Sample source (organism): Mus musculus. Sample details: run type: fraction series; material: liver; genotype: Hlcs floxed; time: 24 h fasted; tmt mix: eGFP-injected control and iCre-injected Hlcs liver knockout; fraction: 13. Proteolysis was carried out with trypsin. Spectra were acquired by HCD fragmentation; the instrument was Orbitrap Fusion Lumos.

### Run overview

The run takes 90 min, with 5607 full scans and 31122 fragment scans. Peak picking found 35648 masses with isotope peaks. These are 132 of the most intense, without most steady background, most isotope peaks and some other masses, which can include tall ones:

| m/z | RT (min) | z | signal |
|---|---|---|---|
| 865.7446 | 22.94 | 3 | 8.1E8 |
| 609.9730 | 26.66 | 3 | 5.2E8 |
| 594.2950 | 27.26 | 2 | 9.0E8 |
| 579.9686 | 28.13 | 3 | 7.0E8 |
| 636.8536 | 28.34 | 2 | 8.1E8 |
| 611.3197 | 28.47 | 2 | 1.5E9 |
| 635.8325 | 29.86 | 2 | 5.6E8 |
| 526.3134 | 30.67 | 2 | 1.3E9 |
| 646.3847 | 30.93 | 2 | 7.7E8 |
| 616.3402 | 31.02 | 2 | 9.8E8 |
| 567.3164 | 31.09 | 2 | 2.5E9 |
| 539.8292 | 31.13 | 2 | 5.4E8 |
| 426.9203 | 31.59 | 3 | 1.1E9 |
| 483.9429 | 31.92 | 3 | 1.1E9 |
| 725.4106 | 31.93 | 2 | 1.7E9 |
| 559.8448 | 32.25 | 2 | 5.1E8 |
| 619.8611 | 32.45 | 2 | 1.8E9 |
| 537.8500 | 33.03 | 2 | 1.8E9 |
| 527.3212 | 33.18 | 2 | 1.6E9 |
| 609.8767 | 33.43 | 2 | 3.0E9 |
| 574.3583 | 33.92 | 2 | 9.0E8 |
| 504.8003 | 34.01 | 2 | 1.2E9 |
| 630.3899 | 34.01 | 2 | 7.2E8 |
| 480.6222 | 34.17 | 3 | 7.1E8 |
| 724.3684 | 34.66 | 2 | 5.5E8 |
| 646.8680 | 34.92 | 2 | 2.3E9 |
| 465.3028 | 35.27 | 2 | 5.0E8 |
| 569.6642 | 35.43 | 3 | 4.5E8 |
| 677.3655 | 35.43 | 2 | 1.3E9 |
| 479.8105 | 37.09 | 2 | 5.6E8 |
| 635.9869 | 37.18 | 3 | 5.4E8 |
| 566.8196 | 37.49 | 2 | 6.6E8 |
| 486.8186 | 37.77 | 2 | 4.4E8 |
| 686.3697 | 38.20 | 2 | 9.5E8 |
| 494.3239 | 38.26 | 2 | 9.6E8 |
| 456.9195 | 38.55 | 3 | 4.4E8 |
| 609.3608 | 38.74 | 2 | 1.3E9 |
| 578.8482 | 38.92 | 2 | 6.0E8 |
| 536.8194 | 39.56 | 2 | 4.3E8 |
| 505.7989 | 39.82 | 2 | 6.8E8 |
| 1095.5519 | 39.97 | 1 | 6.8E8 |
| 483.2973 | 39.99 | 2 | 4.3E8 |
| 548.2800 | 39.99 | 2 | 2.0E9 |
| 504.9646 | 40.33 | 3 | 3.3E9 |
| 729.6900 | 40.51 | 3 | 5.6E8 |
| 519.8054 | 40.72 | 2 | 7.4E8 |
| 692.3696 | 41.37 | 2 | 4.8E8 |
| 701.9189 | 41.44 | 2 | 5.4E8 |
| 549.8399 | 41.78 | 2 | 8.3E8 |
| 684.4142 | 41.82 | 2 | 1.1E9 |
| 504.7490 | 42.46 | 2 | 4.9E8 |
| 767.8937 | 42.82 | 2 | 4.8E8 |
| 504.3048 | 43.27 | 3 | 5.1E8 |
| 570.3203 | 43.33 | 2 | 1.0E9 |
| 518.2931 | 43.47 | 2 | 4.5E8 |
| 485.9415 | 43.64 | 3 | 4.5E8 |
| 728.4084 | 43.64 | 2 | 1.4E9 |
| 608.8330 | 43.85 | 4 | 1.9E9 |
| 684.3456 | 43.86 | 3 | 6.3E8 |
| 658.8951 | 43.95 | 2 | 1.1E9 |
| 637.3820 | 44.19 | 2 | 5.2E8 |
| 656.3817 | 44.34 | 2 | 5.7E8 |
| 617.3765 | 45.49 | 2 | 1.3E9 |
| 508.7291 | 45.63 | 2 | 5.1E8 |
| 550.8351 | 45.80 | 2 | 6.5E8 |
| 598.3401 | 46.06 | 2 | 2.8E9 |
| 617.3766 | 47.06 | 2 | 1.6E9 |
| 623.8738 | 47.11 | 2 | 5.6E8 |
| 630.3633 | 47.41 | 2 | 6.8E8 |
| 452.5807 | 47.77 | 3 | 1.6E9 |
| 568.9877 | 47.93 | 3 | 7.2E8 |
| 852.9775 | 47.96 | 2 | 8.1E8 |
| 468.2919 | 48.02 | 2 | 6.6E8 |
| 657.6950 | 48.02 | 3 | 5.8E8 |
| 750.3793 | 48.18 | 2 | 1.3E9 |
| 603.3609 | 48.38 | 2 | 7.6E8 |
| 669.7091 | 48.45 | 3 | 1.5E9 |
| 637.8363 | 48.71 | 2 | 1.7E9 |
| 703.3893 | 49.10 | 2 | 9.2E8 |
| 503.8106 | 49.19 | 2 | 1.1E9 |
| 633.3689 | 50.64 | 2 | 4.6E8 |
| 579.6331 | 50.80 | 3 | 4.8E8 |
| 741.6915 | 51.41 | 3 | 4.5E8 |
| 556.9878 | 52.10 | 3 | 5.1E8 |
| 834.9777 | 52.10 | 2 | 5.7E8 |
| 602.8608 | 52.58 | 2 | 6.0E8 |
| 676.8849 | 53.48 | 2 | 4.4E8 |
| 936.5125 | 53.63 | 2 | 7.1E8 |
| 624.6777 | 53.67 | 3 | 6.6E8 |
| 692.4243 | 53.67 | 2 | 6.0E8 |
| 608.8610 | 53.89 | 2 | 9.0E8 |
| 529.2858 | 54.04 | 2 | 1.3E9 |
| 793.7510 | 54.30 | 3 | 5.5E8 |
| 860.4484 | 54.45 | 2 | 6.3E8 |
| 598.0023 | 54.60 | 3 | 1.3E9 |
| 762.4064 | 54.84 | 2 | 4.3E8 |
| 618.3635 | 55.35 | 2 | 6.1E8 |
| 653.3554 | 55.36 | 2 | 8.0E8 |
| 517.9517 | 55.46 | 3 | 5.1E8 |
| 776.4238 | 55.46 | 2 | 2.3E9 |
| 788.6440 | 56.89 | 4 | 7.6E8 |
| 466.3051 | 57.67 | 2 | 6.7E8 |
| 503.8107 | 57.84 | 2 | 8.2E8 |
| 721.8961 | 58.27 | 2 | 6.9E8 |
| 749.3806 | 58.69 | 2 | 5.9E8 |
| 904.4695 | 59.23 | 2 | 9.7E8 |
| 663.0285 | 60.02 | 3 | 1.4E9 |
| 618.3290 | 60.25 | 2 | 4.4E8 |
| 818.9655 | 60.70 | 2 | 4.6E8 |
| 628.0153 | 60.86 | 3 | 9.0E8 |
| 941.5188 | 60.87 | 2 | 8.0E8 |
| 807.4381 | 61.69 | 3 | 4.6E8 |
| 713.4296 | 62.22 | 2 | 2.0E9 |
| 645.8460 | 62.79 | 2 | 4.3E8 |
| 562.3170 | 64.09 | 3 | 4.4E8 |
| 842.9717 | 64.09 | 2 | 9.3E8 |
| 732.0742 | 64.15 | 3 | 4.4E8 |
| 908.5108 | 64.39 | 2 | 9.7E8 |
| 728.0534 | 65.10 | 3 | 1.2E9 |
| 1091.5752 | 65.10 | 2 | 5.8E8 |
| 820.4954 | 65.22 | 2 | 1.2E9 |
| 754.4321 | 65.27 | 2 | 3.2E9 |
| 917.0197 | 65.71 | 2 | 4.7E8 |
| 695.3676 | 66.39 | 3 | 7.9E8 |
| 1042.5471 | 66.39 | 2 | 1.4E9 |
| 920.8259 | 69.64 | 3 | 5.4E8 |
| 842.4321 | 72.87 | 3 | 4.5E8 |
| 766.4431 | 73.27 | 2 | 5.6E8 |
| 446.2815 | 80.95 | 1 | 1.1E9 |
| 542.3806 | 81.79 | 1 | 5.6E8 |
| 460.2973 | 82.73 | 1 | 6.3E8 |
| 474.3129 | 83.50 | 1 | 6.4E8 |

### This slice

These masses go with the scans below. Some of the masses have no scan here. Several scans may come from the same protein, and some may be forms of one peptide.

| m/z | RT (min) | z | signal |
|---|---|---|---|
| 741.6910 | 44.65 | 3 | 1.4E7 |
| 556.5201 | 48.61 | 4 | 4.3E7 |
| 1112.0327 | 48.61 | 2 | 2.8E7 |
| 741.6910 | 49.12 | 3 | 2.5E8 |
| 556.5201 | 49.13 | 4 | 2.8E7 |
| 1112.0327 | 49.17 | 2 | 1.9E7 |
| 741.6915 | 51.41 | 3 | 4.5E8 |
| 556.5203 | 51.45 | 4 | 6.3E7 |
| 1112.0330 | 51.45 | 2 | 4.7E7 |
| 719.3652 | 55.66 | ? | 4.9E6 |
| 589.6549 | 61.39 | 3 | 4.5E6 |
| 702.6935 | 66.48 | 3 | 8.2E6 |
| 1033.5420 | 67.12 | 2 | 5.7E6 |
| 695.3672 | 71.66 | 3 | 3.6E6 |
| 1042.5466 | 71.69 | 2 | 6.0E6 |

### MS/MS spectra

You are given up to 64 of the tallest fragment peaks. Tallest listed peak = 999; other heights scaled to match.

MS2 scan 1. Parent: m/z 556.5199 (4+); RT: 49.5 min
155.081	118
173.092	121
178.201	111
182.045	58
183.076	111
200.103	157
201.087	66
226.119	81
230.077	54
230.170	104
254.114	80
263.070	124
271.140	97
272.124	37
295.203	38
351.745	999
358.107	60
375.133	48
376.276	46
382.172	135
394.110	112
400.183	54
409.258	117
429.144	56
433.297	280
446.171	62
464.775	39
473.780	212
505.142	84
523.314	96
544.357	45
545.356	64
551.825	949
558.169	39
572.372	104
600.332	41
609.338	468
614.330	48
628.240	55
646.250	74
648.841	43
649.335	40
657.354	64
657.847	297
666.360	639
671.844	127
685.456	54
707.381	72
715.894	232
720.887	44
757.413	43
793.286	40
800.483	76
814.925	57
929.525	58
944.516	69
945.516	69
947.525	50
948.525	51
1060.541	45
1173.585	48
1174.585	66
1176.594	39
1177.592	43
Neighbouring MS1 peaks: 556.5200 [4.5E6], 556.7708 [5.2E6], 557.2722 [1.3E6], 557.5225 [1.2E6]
Peak identities:
y1 376.276
y2 433.297
y3++ 295.203
y4++ 351.745
y5++ 409.258
y6++ 473.780
y7++ 523.314
y8++ 551.825
y9++ 609.338
y10++ 666.360
y11++ 715.894
b2 201.087
b3 272.124
b4 400.183
b6 646.250
b7 793.286
y3-NH3 572.372
y4-NH3 685.456
y5-NH3 800.483
y6-NH3 929.525
y6-H2O++ 464.775
y9-H2O++ 600.332
y10-H2O++ 657.354
y10-NH3++ 657.847
y11-NH3++ 707.381
b2-H2O 183.076
b3-H2O 254.114
b4-H2O 382.172
b6-H2O 628.240
a2 173.092
int(AQ) 200.103
int(ND) 230.077
int(DM(+15.99)) 263.070
int(AAQ) 271.140
int(QMD) 375.133
int(MDM(+15.99)) 394.110
int(AQMD) 446.171
tag ion 230.170
Candidate peptides:
#1 EAAQMDM(+15.99)VNDGVEDLRGK(+229.16), probability 98%

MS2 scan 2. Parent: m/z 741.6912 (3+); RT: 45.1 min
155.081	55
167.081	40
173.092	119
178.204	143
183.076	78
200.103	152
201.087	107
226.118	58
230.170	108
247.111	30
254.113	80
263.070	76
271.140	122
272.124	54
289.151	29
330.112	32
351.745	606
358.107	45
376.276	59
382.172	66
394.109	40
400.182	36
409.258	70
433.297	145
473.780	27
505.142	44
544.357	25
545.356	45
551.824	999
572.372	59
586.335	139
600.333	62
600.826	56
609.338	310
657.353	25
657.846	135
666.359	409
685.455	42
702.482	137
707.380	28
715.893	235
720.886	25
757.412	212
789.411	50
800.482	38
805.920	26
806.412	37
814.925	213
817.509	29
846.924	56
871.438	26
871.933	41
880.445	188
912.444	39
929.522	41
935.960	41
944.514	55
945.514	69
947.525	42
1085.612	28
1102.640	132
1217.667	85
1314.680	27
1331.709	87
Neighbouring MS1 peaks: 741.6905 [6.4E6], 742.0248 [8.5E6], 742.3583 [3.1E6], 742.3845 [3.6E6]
The same neutral mass as scan 1, in a different charge state, but 4 min earlier. Recurring here: that scan's y2, y4++, y5++, y6++, y8++, y9++, y10++ and y11++.
Peak identities:
y1 376.276
y2 433.297
y4 702.482
y4++ 351.745
y5 817.509
y5++ 409.258
y6++ 473.780
y8 1102.640
y8++ 551.824
y9 1217.667
y9++ 609.338
y10 1331.709
y10++ 666.359
y11++ 715.893
y12++ 789.411
y13++ 846.924
y14++ 912.444
b2 201.087
b3 272.124
b4 400.182
y3-NH3 572.372
y4-NH3 685.455
y5-NH3 800.482
y6-NH3 929.522
y8-NH3 1085.612
y9-H2O++ 600.333
y9-NH3++ 600.826
y10-NH3 1314.680
y10-H2O++ 657.353
y10-NH3++ 657.846
y11-NH3++ 707.380
y12-CH4SO++ 757.412
y13-CH4SO++ 814.925
y14-CH4SO++ 880.445
b2-H2O 183.076
b3-H2O 254.113
b4-H2O 382.172
a2 173.092
int(AQ) 200.103
int(M(+15.99)V) 247.111
int(DM(+15.99)) 263.070
int(AAQ) 271.140
int(MDM(+15.99)) 394.109
tag ion 230.170
Candidate peptides:
#1 EAAQMDM(+15.99)VNDGVEDLRGK(+229.16), probability 98%

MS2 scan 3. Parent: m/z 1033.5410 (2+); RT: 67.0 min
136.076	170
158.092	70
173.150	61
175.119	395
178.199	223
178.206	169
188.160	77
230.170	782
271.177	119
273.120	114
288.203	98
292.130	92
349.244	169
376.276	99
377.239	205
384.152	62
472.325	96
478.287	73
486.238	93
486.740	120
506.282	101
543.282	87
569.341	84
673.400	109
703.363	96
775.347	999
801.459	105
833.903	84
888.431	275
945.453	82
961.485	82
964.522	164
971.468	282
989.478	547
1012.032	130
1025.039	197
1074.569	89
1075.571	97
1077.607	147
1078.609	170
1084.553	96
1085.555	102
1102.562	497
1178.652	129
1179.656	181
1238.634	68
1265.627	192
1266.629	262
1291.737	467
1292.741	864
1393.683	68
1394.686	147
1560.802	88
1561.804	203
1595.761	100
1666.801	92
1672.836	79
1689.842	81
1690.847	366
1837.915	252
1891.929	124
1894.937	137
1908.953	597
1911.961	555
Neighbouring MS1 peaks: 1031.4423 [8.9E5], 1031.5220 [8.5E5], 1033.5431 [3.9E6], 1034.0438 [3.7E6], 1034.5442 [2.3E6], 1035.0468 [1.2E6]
Peak identities:
y1 175.119
y2 288.203
y4 472.325
y6 673.400
y7 801.459
y8 964.522
y9 1077.607
y10 1178.652
y11 1291.737
y14 1560.802
y15 1689.842
b1 377.239
b2 506.282
b5 775.347
b6 888.431
b7 989.478
b8 1102.562
b9 1265.627
b10 1393.683
y1-NH3 158.092
y2-NH3 271.177
y5-NH3 569.341
b7-H2O 971.468
b8-H2O 1084.553
a1 349.244
a2 478.287
a7 961.485
a8 1074.569
int(SNA) 273.120
int(YQ) 292.130
Y immonium 136.076
tag ion 230.170
a8 13C 1075.571
y9 13C 1078.609
b8-H2O 13C 1085.555
y10 13C 1179.656
b9 13C 1266.629
Candidate peptides:
#1 (+229.16)-FEDGD(-18.01)LTLYQSNAILR, probability 45%
#2 (+229.16)-FED(-18.01)GDLTLYQSNAILR, probability 45%
The site of the modification is ambiguous.

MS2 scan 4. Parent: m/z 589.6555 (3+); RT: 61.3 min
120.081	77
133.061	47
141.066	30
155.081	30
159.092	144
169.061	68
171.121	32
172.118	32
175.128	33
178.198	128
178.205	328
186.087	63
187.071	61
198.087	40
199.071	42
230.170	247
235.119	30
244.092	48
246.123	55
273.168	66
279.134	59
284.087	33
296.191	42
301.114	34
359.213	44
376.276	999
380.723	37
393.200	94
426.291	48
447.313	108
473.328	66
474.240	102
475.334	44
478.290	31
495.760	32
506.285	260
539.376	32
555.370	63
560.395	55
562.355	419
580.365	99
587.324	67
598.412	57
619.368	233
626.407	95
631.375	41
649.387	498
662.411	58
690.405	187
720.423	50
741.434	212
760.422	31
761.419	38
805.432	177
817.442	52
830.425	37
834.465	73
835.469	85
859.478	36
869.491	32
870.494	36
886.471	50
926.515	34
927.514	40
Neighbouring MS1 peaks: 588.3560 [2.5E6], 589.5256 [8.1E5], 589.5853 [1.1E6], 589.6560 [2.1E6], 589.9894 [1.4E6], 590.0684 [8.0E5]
Peak identities:
y1 376.276
y2 562.355
y3 649.387
y5 834.465
b1 393.200
b2 506.285
b3 619.368
b4 690.405
b5 805.432
y2-NH3++ 273.168
y3-H2O 631.375
y4-NH3 760.422
y5-NH3 817.442
a2 478.290
a4 662.411
int(QG) 186.087
int(AD) 187.071
int(DQ) 244.092
int(DQG) 301.114
W immonium 159.092
tag ion 230.170
Candidate peptides:
#1 (+229.16)-M(+31.99)LLADQGQSWK(+229.16), probability 90%

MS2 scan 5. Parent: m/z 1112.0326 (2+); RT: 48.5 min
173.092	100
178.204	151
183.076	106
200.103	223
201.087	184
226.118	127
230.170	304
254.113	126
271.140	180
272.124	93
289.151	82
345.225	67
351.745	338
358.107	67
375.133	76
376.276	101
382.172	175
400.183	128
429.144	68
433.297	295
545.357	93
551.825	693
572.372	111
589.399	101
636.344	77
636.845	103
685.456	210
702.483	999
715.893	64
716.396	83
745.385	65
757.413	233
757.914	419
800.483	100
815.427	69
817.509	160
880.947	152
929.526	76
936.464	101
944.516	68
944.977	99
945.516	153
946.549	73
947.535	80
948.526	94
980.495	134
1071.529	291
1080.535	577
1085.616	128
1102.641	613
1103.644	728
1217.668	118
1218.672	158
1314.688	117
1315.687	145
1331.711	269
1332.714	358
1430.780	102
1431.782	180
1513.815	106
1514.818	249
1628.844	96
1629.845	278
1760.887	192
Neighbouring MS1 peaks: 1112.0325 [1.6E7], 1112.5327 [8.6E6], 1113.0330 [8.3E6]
Same neutral mass as scan 1, at another charge. Recurring here: scan 1's b2, b3, b4, y1, y2 and y11++.
Peak identities:
y1 376.276
y2 433.297
y3 589.399
y4 702.483
y5 817.509
y6 946.549
y8 1102.641
y9 1217.668
y10 1331.711
y11 1430.780
y11++ 715.893
b2 201.087
b3 272.124
b4 400.183
y3-NH3 572.372
y4-NH3 685.456
y5-NH3 800.483
y6-NH3 929.526
y8-NH3 1085.616
y10-NH3 1314.688
y12-CH4SO 1513.815
y13-CH4SO 1628.844
b2-H2O 183.076
b3-H2O 254.113
b4-H2O 382.172
a2 173.092
int(AAQ) 271.140
int(QMD) 375.133
tag ion 230.170
y11++ 13C 716.396
y8 13C 1103.644
y9 13C 1218.672
y10-NH3 13C 1315.687
y10 13C 1332.714
Candidate peptides:
#1 EAAQMDM(+15.99)VNDGVEDLRGK(+229.16), probability 60%
#2 EAAQM(+15.99)DMVNDGVEDLRGK(+229.16), probability 35%
The site of the modification is ambiguous.

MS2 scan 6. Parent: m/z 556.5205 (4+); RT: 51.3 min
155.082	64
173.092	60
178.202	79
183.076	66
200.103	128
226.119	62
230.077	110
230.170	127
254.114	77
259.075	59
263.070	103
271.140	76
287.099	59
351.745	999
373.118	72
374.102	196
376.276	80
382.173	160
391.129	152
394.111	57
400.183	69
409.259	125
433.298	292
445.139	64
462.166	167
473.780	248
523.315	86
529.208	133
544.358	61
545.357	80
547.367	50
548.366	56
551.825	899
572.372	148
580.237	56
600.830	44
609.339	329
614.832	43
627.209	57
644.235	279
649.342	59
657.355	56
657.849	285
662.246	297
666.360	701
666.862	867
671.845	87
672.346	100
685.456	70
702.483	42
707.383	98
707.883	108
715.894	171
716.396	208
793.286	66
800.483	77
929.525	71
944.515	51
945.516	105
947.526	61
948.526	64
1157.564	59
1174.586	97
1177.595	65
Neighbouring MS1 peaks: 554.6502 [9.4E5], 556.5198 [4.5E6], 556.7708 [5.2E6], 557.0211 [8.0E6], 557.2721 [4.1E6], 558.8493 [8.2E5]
Same neutral mass as scan 2, at another charge, but 6 min later. A modification may sit on another residue here, which would move the fragments between the two sites. Recurring here: scan 2's y4, y4++, y5++, y6++, y8++, y9++, y10++ and y11++.
Peak identities:
y1 376.276
y2 433.298
y4 702.483
y4++ 351.745
y5++ 409.259
y6++ 473.780
y7++ 523.315
y8++ 551.825
y9++ 609.339
y10++ 666.360
y11++ 715.894
b4 400.183
b6 662.246
b7 793.286
y3-NH3 572.372
y4-NH3 685.456
y5-NH3 800.483
y6-NH3 929.525
y9-NH3++ 600.830
y10-H2O++ 657.355
y10-NH3++ 657.849
y11-NH3++ 707.383
b2-H2O 183.076
b3-H2O 254.114
b4-H2O 382.173
b5-H2O 529.208
b6-H2O 644.235
a2 173.092
int(AQ) 200.103
int(ND) 230.077
int(M(+15.99)D) 263.070
int(AAQ) 271.140
int(NDG) 287.099
int(QM(+15.99)D) 391.129
int(M(+15.99)DM) 394.111
int(AQM(+15.99)D) 462.166
tag ion 230.170
y10++ 13C 666.862
y11-NH3++ 13C 707.883
y11++ 13C 716.396
Candidate peptides:
#1 EAAQM(+15.99)DMVNDGVEDLRGK(+229.16), probability 98%

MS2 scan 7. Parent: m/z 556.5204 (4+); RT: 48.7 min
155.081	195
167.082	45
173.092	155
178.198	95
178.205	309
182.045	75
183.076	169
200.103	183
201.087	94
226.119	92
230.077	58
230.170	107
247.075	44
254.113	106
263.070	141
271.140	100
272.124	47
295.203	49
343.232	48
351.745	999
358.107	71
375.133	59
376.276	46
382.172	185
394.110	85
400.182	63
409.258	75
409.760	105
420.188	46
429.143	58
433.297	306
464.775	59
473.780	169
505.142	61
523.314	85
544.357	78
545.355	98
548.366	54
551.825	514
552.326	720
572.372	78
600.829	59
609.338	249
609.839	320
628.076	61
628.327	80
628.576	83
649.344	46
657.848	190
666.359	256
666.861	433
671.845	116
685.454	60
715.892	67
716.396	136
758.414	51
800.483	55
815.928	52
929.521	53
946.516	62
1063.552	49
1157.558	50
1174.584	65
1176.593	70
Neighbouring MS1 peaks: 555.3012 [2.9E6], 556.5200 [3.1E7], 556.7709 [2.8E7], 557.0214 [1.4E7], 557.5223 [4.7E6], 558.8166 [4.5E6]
Same precursor as scan 6, but 3 min earlier. A modification may sit on another residue here, which would move the fragments between the two sites. Recurring here: that scan's y4++, y5++, y6++, y7++, y8++, y9++, y10++ and y11++.
Peak identities:
y1 376.276
y2 433.297
y3++ 295.203
y4++ 351.745
y5++ 409.258
y6++ 473.780
y7++ 523.314
y8++ 551.825
y9++ 609.338
y10++ 666.359
y11++ 715.892
b2 201.087
b3 272.124
b4 400.182
y3-NH3 572.372
y4-NH3 685.454
y4-NH3++ 343.232
y5-NH3 800.483
y6-NH3 929.521
y6-H2O++ 464.775
y9-NH3++ 600.829
y10-NH3++ 657.848
b2-H2O 183.076
b3-H2O 254.113
b4-H2O 382.172
a2 173.092
int(AQ) 200.103
int(ND) 230.077
int(MD) 247.075
int(DM(+15.99)) 263.070
int(AAQ) 271.140
int(QMD) 375.133
int(MDM(+15.99)) 394.110
tag ion 230.170
y9++ 13C 609.839
Candidate peptides:
#1 EAAQMDM(+15.99)VNDGVEDLRGK(+229.16), probability 70%
#2 EAAQM(+15.99)DMVNDGVEDLRGK(+229.16), probability 25%
The site of the modification is ambiguous.

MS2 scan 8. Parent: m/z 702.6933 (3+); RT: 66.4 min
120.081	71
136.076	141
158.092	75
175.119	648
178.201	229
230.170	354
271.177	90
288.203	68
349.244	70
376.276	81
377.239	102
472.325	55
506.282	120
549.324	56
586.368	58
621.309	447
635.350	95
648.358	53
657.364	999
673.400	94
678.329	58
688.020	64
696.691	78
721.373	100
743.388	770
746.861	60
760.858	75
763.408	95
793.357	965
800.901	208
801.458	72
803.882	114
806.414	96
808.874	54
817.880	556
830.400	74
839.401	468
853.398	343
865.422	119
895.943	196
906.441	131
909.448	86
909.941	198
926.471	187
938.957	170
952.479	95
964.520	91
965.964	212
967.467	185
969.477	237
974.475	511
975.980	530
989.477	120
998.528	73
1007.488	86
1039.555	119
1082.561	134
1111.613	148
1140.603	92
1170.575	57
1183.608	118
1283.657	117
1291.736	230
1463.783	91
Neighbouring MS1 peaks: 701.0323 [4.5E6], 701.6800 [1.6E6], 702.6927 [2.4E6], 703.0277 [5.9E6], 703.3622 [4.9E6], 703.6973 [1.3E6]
Peak identities: nothing assigned
Candidate peptides: unidentified

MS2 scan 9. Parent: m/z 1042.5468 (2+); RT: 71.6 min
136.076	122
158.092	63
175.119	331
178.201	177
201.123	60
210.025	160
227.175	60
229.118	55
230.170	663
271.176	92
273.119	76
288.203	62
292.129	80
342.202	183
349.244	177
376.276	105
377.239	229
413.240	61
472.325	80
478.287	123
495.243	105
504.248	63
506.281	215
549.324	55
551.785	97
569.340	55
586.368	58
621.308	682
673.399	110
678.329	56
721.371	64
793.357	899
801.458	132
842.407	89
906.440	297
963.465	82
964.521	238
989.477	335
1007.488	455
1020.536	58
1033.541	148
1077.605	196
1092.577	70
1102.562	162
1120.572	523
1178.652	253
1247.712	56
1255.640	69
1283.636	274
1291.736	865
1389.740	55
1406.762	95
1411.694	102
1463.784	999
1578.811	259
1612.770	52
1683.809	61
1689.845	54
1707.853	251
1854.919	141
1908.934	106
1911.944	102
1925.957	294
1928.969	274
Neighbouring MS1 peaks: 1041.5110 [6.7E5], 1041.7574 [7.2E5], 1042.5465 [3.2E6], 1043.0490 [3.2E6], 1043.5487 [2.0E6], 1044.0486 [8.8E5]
Peak identities:
y1 175.119
y2 288.203
y4 472.325
y5 586.368
y6 673.399
y7 801.458
y8 964.521
y9 1077.605
y10 1178.652
y11 1291.736
y12 1406.762
y13 1463.784
y14 1578.811
y15 1707.853
b1 377.239
b2 506.281
b3 621.308
b4 678.329
b5 793.357
b6 906.440
b7 1007.488
b8 1120.572
b9 1283.636
b10 1411.694
b12 1612.770
b13 1683.809
y1-NH3 158.092
y2-NH3 271.176
y5-NH3 569.340
y12-NH3 1389.740
y15-H2O 1689.845
b7-H2O 989.477
b8-H2O 1102.562
a1 349.244
a2 478.287
a8 1092.577
a9 1255.640
p-H2O++ 1033.541
int(DL-CO) 201.123
int(IL) 227.175
int(DL) 229.118
int(SNA) 273.119
int(YQ) 292.129
Y immonium 136.076
tag ion 230.170
Candidate peptides:
#1 (+229.16)-FEDGDLTLYQSNAILR, probability 99%

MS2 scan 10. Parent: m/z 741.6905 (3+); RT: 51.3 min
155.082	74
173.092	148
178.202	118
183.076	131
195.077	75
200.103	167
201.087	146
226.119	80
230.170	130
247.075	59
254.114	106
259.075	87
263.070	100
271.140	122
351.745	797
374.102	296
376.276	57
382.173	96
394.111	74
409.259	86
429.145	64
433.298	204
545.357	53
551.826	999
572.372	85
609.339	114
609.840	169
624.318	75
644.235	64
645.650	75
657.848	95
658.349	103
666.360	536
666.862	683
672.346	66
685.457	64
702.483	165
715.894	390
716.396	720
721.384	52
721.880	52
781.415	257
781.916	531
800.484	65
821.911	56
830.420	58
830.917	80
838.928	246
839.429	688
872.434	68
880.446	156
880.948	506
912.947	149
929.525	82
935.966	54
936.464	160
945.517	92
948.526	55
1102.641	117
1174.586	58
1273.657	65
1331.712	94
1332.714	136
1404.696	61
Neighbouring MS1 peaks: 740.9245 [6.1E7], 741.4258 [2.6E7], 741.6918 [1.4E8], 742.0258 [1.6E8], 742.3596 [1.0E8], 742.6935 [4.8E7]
The same neutral mass as scan 1, at another charge, but 2 min later. A modification may sit on another residue here, which would move the fragments between the two sites. Recurring here: scan 1's y1, y2, y4++, y5++, y8++, y9++, y10++ and y11++.
Peak identities:
y1 376.276
y2 433.298
y4 702.483
y4++ 351.745
y5++ 409.259
y8 1102.641
y8++ 551.826
y9++ 609.339
y10 1331.712
y10++ 666.360
y11++ 715.894
y12++ 781.415
y13++ 838.928
b2 201.087
y3-NH3 572.372
y4-NH3 685.457
y5-NH3 800.484
y6-NH3 929.525
y10-NH3++ 657.848
y13-NH3++ 830.420
b2-H2O 183.076
b3-H2O 254.114
b4-H2O 382.173
b6-H2O 644.235
a2 173.092
int(AQ) 200.103
int(DM) 247.075
int(M(+15.99)D) 263.070
int(AAQ) 271.140
int(M(+15.99)DM) 394.111
tag ion 230.170
y9++ 13C 609.840
y10-NH3++ 13C 658.349
y10++ 13C 666.862
y13-NH3++ 13C 830.917
y10 13C 1332.714
Candidate peptides:
#1 EAAQM(+15.99)DMVNDGVEDLRGK(+229.16), probability 99%

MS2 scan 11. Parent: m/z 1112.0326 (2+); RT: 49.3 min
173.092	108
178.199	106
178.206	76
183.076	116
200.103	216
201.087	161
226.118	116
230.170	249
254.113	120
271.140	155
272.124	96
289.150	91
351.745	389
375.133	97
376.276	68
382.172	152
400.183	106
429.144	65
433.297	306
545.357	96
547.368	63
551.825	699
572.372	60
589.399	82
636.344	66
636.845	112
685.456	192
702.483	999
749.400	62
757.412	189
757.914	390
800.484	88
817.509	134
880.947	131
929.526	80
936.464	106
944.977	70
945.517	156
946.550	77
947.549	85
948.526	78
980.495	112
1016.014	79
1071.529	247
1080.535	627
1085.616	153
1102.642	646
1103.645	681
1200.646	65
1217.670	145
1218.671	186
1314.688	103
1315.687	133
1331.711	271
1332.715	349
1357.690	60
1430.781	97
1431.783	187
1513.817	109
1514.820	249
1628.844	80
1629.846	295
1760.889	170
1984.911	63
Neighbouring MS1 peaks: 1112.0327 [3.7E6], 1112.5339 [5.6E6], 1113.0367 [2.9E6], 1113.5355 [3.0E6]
The same neutral mass as scan 1, in a different charge state and at about the same time. Recurring here: that scan's b2, b3, b4, y1 and y2.
Peak identities:
y1 376.276
y2 433.297
y3 589.399
y4 702.483
y5 817.509
y6 946.550
y8 1102.642
y9 1217.670
y10 1331.711
y11 1430.781
b2 201.087
b3 272.124
b4 400.183
y3-NH3 572.372
y4-NH3 685.456
y5-NH3 800.484
y6-NH3 929.526
y8-NH3 1085.616
y9-NH3 1200.646
y10-NH3 1314.688
y12-CH4SO 1513.817
y13-CH4SO 1628.844
b2-H2O 183.076
b3-H2O 254.113
b4-H2O 382.172
a2 173.092
int(AAQ) 271.140
int(QMD) 375.133
tag ion 230.170
y6 13C 947.549
y8 13C 1103.645
y9 13C 1218.671
y10-NH3 13C 1315.687
y10 13C 1332.715
Candidate peptides:
#1 EAAQMDM(+15.99)VNDGVEDLRGK(+229.16), probability 60%
#2 EAAQM(+15.99)DMVNDGVEDLRGK(+229.16), probability 40%
The site of the modification is ambiguous.

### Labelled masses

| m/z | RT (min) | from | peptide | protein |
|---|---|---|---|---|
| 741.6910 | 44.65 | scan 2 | EAAQMDM(+15.99)VNDGVEDLRGK(+229.16) | Gstp1 |
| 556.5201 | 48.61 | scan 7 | EAAQMDM(+15.99)VNDGVEDLRGK(+229.16) (site uncertain) | Gstp1 |
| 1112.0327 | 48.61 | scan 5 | EAAQMDM(+15.99)VNDGVEDLRGK(+229.16) (site uncertain) | Gstp1 |
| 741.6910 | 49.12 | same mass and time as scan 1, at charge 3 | EAAQMDM(+15.99)VNDGVEDLRGK(+229.16) | Gstp1 |
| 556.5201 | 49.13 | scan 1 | EAAQMDM(+15.99)VNDGVEDLRGK(+229.16) | Gstp1 |
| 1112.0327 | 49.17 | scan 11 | EAAQMDM(+15.99)VNDGVEDLRGK(+229.16) (site uncertain) | Gstp1 |
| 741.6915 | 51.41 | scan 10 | EAAQM(+15.99)DMVNDGVEDLRGK(+229.16) | Gstp1 |
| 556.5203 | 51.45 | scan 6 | EAAQM(+15.99)DMVNDGVEDLRGK(+229.16) | Gstp1 |
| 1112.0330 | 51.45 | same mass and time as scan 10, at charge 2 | EAAQM(+15.99)DMVNDGVEDLRGK(+229.16) | Gstp1 |
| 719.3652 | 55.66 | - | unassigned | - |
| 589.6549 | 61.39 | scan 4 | (+229.16)-M(+31.99)LLADQGQSWK(+229.16) | Gstp1 (or a close relative) |
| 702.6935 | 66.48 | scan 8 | unassigned | - |
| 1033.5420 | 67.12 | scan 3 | (+229.16)-FEDGD(-18.01)LTLYQSNAILR (site uncertain) | Gstp1 (or a close relative) |
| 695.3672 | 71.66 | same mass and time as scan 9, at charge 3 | (+229.16)-FEDGDLTLYQSNAILR | Gstp1 (or a close relative) |
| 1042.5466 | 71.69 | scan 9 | (+229.16)-FEDGDLTLYQSNAILR | Gstp1 (or a close relative) |

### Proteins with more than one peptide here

- Scans 1, 2, 3, 4, 5, 6, 7, 9, 10 and 11: 3 peptides of Glutathione S-transferase P 1 (Gstp1, P19157). These scans cover residues 20-30, 56-71 and 86-103 of its 210 residues. 2 of the peptides could also come from a close relative.